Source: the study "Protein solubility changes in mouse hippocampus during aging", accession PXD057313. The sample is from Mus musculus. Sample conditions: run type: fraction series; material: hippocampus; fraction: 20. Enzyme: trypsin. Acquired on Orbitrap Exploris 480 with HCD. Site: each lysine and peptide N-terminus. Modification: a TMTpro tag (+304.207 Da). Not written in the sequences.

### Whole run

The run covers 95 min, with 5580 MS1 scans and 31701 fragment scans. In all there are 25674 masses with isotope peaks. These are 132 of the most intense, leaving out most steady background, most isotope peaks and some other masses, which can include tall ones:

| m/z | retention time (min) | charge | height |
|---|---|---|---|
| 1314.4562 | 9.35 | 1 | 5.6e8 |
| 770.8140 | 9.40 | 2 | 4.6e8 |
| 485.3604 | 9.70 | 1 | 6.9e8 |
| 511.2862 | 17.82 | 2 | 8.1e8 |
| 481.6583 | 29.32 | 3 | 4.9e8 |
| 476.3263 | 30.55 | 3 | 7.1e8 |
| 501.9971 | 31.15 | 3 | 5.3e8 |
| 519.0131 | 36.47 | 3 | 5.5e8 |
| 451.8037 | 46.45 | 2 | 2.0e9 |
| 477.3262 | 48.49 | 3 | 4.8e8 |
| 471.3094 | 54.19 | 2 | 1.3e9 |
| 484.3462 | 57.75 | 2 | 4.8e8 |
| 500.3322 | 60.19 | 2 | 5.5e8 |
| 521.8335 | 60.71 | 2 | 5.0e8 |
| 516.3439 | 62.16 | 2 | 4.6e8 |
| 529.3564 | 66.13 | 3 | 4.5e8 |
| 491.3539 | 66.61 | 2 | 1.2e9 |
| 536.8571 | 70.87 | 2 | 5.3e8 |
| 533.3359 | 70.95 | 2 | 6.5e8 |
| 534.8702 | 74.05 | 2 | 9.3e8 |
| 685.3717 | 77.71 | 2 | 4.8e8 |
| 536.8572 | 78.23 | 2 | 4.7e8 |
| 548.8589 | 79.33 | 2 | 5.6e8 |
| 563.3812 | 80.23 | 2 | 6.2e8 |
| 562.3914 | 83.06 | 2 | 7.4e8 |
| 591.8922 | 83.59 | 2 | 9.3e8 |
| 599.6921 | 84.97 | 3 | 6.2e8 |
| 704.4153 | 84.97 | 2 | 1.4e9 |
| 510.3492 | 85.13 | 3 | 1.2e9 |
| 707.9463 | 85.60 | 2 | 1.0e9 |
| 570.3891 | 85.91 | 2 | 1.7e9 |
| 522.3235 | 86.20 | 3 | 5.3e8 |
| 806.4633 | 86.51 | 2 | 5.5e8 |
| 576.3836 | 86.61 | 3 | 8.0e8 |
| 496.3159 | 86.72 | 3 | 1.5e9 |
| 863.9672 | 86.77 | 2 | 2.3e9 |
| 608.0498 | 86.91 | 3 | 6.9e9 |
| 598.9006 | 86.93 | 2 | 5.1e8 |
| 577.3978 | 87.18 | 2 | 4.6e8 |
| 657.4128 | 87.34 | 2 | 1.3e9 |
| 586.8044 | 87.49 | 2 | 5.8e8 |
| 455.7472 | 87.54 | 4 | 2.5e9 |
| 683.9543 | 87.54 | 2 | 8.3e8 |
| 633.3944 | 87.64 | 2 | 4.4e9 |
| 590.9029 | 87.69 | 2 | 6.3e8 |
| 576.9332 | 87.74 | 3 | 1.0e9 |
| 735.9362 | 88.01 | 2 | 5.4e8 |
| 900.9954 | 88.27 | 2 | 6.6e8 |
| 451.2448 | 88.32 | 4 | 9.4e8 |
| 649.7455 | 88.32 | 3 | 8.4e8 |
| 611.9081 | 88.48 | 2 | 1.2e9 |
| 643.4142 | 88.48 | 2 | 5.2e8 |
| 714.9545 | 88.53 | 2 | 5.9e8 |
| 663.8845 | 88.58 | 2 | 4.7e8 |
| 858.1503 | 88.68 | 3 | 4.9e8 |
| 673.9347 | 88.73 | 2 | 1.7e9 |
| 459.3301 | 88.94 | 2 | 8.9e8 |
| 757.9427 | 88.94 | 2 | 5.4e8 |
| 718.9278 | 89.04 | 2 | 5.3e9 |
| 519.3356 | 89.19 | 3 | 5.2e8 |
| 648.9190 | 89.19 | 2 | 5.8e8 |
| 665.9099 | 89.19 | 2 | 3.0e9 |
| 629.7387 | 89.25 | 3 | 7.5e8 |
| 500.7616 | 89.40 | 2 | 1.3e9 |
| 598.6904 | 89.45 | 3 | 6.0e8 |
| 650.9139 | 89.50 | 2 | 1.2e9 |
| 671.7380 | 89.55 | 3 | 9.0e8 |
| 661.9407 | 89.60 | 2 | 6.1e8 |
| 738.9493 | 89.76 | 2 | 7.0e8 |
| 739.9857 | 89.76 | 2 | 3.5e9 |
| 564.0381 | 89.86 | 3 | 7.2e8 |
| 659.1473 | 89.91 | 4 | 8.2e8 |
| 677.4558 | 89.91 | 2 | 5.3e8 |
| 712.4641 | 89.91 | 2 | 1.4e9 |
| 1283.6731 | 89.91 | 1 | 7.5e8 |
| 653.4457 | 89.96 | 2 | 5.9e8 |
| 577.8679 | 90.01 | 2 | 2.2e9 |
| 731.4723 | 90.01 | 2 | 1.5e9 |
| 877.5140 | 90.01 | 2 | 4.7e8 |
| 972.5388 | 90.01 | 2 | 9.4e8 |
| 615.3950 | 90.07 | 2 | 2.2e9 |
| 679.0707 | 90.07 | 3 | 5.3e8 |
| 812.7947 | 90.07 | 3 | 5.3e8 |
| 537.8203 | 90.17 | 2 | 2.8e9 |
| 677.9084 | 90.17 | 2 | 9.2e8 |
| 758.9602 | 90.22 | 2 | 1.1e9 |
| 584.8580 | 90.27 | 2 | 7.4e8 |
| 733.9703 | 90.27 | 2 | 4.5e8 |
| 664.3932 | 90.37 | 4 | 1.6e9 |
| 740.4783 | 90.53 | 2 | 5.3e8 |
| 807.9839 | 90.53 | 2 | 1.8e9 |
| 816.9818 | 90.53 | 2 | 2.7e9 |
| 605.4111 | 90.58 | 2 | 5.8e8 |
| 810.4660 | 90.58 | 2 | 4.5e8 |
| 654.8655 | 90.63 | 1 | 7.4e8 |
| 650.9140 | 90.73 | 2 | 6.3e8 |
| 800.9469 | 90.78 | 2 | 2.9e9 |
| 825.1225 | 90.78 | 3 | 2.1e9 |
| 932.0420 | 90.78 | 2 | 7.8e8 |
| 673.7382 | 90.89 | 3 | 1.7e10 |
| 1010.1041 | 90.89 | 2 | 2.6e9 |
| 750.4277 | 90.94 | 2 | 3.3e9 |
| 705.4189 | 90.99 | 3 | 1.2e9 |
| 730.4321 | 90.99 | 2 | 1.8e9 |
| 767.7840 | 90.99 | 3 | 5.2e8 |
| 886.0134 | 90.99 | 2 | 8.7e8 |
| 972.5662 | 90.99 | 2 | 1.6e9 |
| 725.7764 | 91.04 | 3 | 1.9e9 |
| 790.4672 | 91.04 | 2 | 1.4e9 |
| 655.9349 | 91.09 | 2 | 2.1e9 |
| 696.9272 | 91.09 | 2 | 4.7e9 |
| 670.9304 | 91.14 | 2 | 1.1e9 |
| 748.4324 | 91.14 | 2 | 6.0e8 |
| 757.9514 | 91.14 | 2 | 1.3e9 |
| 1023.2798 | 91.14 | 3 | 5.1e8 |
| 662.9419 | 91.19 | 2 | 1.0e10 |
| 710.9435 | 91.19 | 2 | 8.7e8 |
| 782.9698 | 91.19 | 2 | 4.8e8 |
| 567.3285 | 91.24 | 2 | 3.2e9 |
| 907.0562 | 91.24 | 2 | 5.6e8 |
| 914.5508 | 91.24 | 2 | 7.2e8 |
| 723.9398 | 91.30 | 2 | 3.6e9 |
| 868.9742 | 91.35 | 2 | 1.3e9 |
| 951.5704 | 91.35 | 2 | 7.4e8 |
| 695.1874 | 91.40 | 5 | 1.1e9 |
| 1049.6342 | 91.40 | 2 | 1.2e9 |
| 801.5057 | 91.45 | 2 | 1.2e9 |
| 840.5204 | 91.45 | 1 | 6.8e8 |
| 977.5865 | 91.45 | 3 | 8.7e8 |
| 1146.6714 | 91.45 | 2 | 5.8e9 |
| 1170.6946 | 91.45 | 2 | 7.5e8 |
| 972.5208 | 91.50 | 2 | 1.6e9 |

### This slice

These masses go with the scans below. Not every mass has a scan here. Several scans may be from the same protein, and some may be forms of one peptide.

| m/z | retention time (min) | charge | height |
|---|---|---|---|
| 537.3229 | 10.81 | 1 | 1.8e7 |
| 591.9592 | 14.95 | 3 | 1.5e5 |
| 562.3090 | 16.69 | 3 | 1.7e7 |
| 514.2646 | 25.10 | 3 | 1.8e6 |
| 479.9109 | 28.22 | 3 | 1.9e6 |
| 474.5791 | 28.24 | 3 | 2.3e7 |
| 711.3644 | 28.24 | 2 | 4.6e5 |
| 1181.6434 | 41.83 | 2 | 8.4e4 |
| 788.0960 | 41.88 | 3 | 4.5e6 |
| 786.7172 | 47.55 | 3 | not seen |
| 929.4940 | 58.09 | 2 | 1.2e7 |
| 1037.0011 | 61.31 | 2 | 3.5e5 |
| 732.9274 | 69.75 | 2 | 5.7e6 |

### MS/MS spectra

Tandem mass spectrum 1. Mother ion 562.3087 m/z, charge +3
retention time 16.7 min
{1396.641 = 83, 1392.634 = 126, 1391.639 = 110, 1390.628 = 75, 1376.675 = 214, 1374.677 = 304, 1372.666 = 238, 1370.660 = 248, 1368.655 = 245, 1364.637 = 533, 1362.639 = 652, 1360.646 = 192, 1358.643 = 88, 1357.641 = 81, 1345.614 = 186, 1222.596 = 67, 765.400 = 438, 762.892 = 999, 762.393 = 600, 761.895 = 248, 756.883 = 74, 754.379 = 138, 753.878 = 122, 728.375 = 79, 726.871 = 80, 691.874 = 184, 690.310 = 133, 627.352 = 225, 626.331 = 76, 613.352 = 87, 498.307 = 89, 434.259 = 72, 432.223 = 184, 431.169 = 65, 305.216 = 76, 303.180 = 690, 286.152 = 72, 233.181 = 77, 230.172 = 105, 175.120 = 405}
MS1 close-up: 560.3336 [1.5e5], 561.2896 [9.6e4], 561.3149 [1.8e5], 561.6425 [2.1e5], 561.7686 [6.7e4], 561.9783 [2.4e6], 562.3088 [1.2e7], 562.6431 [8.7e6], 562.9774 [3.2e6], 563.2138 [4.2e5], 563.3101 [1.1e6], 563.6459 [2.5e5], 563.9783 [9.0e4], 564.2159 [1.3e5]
Top hit: EKEEEEQR (prob. 99%)
Marked peaks:
y2	303.180
y1	175.120
b5++	627.352
y3	432.223
b6++	691.874
y5	690.310
b3++	498.307
tag ion	305.216
y7++	626.331
y2-NH3	286.152
b1	434.259

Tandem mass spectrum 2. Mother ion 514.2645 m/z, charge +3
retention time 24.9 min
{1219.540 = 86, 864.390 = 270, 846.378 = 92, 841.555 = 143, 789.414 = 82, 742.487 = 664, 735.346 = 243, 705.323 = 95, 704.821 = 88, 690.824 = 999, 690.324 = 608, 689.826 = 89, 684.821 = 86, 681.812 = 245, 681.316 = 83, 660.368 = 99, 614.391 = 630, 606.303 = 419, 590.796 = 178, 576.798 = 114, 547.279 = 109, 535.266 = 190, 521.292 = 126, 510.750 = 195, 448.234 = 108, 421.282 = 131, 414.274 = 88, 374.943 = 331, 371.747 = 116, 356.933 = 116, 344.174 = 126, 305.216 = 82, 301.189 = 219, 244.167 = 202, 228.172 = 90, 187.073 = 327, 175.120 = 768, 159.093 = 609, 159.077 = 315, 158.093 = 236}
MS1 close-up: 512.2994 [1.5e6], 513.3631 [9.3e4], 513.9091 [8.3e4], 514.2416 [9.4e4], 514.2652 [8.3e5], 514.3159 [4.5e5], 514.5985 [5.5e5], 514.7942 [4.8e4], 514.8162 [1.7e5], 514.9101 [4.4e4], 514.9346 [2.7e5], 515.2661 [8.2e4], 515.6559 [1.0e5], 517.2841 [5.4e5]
Top hit: SEREEASSWR (prob. 99%)
Marked peaks:
y1	175.120
imm(W)	159.093
y5	606.303
y7	864.390
y6	735.346
y1-NH3	158.093
y8++	510.750
y4	535.266
b8++	590.796
b2	521.292
y2-NH3	344.174
b7++	547.279
y3	448.234
b3-NH3	660.368
y7-H2O	846.378
tag ion	305.216
b4-NH3	789.414

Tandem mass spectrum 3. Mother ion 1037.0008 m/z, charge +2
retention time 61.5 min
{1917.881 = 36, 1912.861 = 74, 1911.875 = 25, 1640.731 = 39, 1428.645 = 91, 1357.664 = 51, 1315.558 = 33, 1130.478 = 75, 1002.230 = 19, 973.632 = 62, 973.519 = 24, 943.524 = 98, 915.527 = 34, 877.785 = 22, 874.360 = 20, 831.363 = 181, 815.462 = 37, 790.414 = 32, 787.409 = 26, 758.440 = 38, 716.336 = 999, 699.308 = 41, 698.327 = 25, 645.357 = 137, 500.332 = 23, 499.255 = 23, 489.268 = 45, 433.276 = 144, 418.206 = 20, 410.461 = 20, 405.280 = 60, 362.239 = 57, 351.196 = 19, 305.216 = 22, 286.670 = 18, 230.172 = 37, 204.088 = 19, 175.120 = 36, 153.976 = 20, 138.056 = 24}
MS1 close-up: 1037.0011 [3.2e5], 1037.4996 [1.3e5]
Top hit: GAPDLGQPSDDPNSGGER (prob. 99%)
Marked peaks:
y7	716.336
y8	831.363
b2	433.276
b4	645.357
b7	943.524
y14	1428.645
y11	1130.478
a2	405.280
b1	362.239
b11	1357.664
y7-NH3	699.308
y16	1640.731
b5	758.440
b6	815.462
y1	175.120
a7	915.527
y13	1315.558
y7-H2O	698.327
tag ion	305.216
y4	418.206

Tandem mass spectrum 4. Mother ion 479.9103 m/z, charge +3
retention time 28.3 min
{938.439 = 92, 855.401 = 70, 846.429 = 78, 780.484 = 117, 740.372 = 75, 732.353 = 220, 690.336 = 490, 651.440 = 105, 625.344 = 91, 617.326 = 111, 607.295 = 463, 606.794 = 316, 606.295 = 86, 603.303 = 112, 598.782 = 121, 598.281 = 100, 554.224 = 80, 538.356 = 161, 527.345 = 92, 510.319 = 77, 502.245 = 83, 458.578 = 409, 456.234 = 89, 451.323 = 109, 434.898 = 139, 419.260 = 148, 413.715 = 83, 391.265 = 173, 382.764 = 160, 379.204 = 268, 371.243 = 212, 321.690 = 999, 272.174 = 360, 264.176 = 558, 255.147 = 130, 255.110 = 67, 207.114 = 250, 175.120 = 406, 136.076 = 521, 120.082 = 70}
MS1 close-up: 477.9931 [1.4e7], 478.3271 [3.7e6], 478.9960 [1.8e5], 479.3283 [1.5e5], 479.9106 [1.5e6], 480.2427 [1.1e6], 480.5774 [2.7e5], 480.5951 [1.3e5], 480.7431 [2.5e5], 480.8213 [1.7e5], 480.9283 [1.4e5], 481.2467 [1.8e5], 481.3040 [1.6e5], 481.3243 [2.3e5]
Top hit: NM[Oxidation]DDDRVPR (prob. 99%)
Marked peaks:
y5++	321.690
y4++	264.176
prec-CH4SO+++	458.578
y1	175.120
y2	272.174
y6++	379.204
b4-CH4SO	732.353
y3	371.243
a1	391.265
b1	419.260
y2-NH3	255.147
b3-CH4SO	617.326
y4	527.345
y5-NH3	625.344
y4-NH3	510.319
y6-NH3	740.372
y7-NH3	855.401

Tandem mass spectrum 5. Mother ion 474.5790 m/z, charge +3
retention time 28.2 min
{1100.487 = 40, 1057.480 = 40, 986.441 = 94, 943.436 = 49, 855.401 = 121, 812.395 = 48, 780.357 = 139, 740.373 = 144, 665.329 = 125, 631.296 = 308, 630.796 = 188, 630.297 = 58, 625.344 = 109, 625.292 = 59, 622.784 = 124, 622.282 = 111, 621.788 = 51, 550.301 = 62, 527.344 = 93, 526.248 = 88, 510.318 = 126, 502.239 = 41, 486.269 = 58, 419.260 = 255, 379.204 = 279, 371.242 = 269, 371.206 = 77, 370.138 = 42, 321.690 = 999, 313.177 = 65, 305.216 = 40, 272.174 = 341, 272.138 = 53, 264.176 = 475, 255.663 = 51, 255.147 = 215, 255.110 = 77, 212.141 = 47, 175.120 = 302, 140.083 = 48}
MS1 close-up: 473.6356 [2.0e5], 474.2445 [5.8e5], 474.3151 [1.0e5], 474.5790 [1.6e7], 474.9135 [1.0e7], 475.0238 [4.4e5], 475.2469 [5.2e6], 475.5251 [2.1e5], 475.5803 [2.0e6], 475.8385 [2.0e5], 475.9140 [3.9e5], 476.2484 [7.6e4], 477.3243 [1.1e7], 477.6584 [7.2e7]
Relative to scan 4, the neutral mass is about 15.99 Da lighter. The peaks in common include that scan's b1, y1, y2, y3, y4, y4++, y5++ and y6++.
Top hit: NMDDDRVPR (prob. 99%)
Marked peaks:
y5++	321.690
y4++	264.176
y2	272.174
y1	175.120
y6++	379.204
y3	371.242
b1	419.260
y2-NH3	255.147
y6-NH3	740.373
b4	780.357
y4-NH3	510.318
b3	665.329
y7-NH3	855.401
y5-NH3	625.344
y8-NH3	986.441
y4	527.344
b6++	526.248
int(DRV)	371.206
y5-NH3++	313.177
b2	550.301
int(DR)	272.138
y4-NH3++	255.663
y8++	502.239
tag ion	305.216

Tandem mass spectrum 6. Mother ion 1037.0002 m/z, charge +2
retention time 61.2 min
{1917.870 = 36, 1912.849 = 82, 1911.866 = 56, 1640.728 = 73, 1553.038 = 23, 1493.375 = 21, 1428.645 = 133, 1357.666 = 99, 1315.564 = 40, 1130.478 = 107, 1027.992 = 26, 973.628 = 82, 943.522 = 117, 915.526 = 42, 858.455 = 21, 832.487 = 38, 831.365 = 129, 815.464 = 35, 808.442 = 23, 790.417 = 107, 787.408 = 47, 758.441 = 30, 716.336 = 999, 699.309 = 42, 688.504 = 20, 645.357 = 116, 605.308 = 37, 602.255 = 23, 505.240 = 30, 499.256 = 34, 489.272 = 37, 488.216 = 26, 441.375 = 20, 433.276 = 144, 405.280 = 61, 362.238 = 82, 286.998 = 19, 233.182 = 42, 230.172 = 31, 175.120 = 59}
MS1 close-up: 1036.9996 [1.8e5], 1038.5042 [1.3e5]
The same precursor as scan 3 and at about the same time. Shared peaks include that scan's b11, y1, y7, y8, y11, y13, y14 and y16.
Top hit: GAPDLGQPSDDPNSGGER (prob. 99%)
Marked peaks:
y7	716.336
b2	433.276
y14	1428.645
y8	831.365
b7	943.522
b4	645.357
y11	1130.478
b11	1357.666
b1	362.238
y16	1640.728
a2	405.280
y1	175.120
a7	915.526
y7-NH3	699.309
y13	1315.564
b6	815.464
b5	758.441
y5	505.240
y5-NH3	488.216
prec-H2O++	1027.992
y6-NH3	602.255

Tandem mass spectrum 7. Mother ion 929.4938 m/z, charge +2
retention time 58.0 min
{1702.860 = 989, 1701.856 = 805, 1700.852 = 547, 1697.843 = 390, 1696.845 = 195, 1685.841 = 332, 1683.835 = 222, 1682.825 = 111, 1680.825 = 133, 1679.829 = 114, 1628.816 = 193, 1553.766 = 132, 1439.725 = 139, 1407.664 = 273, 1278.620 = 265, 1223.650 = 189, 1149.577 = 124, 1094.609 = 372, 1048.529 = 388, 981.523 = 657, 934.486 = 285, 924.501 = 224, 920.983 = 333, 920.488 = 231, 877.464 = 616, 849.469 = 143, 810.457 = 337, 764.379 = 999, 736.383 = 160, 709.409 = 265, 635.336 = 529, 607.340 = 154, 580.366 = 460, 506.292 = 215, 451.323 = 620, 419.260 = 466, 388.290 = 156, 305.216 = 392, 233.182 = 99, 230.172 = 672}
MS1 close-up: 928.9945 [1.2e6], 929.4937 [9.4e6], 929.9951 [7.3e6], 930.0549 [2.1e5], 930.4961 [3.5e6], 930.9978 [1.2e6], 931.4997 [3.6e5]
Top hit: NSEELGNTEEK (prob. 99%)
Marked peaks:
b4	764.379
y6	981.523
y1	451.323
b5	877.464
b3	635.336
b1	419.260
y2	580.366
tag ion	305.216
b7	1048.529
y7	1094.609
y4	810.457
prec-NH3++	920.983
b6	934.486
b10	1407.664
b9	1278.620
y3	709.409
prec-H2O++	920.488
y5	924.501
b2	506.292
y8	1223.650
a4	736.383
a3	607.340
a5	849.469
y10	1439.725
b8	1149.577

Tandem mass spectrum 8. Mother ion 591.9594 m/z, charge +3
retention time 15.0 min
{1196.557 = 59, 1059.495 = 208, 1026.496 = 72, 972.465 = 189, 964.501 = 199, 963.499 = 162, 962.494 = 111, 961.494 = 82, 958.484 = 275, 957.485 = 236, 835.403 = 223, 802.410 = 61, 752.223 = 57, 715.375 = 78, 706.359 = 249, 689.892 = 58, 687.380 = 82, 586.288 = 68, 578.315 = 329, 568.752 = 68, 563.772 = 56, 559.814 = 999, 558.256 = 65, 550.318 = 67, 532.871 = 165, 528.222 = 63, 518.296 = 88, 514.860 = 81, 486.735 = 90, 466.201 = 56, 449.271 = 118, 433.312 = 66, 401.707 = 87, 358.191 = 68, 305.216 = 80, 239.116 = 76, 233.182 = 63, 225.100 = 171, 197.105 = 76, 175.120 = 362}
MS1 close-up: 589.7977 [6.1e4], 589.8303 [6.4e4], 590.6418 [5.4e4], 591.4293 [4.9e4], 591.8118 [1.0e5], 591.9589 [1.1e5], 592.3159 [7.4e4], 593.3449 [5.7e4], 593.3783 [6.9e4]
Top hit: GSEHSHEGMLTER (prob. 99%)
Marked peaks:
y1	175.120
b3	578.315
y6	706.359
y7	835.403
y9	1059.495
y8	972.465
int(HS)	225.100
b2	449.271
y8++	486.735
y4	518.296
b5++	401.707
a4	687.380
tag ion	305.216
b4	715.375
int(HS-CO)	197.105
b4++	358.191
prec-NH3+++	586.288
a3	550.318
b5	802.410
y10	1196.557

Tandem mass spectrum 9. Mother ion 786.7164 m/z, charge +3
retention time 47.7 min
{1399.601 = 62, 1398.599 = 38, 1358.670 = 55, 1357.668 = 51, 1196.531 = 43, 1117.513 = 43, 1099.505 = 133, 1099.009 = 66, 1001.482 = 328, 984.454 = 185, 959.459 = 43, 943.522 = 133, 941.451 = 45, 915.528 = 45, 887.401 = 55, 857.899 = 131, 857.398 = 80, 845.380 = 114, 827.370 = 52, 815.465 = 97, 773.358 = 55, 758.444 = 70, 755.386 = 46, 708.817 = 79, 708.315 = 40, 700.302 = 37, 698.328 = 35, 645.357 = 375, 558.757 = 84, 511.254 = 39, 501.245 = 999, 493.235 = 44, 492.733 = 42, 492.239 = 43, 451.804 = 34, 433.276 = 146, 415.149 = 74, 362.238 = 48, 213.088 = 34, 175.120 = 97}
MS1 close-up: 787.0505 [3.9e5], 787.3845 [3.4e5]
Compared with scan 3, this peptide measures about 285.14 Da heavier. The peaks in common include that scan's b1, b2, b4, b5, b6, b7, b11 and y1. Moved by the same mass: that scan's y7 to 1001.482 (y9 here).
Top hit: GAPDLGQPSDDPNSGGERER (prob. 90%)
Marked peaks:
y9++	501.245
b4	645.357
y9	1001.482
y9-NH3	984.454
b2	433.276
b7	943.522
y16++ 13C	857.899
y1	175.120
b6	815.465
y10++	558.757
y16++	857.398
int(PSDD)	415.149
b5	758.444
y13-NH3 13C	1399.601
y8-NH3	887.401
y7-NH3	773.358
b11 13C	1358.670
b11	1357.668
b1	362.238
a7	915.528
y9-NH3++ 13C	493.235
y9-H2O++	492.239
y9-NH3++	492.733
y13++	708.315
int(PDLGQ)	511.254
y13-NH3	1398.599
int(PD)	213.088

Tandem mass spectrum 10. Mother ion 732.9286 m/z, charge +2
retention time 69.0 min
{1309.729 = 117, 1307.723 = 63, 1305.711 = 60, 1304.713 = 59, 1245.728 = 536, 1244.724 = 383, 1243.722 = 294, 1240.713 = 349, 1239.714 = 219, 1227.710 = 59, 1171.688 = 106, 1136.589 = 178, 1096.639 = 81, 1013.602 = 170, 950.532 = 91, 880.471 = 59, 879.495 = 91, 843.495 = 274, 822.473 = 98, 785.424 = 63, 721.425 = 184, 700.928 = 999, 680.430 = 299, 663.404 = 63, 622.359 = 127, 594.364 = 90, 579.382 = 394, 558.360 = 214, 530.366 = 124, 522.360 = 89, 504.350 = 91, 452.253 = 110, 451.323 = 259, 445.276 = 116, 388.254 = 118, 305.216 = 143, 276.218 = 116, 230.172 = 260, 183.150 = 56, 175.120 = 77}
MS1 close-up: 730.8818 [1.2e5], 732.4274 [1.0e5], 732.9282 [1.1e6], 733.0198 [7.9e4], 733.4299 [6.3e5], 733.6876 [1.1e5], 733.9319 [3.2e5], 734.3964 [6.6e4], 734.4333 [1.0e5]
Top hit: M[Oxidation]GIYTGAK (prob. 99%)
Marked peaks:
prec-CH4SO++	700.928
y3	579.382
y4	680.430
y5	843.495
y1	451.323
b3-CH4SO	558.360
b4-CH4SO	721.425
y7	1013.602
tag ion	305.216
b3	622.359
b2-CH4SO	445.276
b1	452.253
b5-CH4SO	822.473
y2-H2O	504.350
b6-CH4SO	879.495
b7-CH4SO	950.532
a3	594.364
y2	522.360
y4-NH3	663.404
b4	785.424

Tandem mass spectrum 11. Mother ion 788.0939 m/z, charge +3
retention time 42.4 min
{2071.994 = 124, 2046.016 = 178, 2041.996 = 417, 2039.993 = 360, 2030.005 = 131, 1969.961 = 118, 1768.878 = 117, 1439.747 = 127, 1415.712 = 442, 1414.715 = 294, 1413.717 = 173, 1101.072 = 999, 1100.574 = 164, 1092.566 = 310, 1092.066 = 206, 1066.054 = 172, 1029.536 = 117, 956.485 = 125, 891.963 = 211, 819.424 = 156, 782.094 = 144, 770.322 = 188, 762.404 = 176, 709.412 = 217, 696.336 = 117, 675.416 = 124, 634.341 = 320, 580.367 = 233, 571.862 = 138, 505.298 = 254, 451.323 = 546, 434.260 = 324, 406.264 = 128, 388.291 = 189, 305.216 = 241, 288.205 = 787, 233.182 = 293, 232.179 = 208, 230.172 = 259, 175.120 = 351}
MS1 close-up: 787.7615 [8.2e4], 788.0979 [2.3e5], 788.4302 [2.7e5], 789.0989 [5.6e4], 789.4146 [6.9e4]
Top hit: EAEQGSGEEKEEK (prob. 99%)
Marked peaks:
y1	451.323
b1	434.260
b3	634.341
b2	505.298
tag ion	305.216
y2	580.367
y3	709.412
b11++	891.963
b4	762.404
b5	819.424
prec-H2O+++	782.094
a1	406.264
b12++	956.485

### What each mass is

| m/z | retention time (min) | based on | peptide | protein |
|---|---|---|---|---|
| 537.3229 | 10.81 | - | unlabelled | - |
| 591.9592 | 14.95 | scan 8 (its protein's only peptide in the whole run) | GSEHSHEGMLTER | Prrc2b (rests on one peptide) |
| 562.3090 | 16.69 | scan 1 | EKEEEEQR | Eif3a |
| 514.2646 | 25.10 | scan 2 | SEREEASSWR | Eif3a |
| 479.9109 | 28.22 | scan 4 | NM[Oxidation]DDDRVPR | Eif3a |
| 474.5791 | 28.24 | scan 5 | NMDDDRVPR | Eif3a |
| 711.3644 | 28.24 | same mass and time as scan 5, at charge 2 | NMDDDRVPR | Eif3a |
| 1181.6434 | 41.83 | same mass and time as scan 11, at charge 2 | EAEQGSGEEKEEK | Abcf1 |
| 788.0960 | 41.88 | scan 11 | EAEQGSGEEKEEK | Abcf1 |
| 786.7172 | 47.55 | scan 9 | GAPDLGQPSDDPNSGGERER | Insyn1 |
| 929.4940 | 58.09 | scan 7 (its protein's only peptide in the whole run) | NSEELGNTEEK | Pde1a (rests on one peptide) |
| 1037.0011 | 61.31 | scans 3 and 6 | GAPDLGQPSDDPNSGGER | Insyn1 |
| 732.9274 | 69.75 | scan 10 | M[Oxidation]GIYTGAK | Pfkp |

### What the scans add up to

- Scans 1, 2, 4 and 5: 3 peptides of Eukaryotic translation initiation factor 3 subunit A (Eif3a, P23116). These scans cover residues 809-816, 1112-1120 and 1266-1275 of its 1344 residues.
- Scans 3, 6 and 9: 2 peptides of Inhibitory synaptic factor 1 (Insyn1, Q8CD60). These scans cover residues 5-24 of its 292 residues.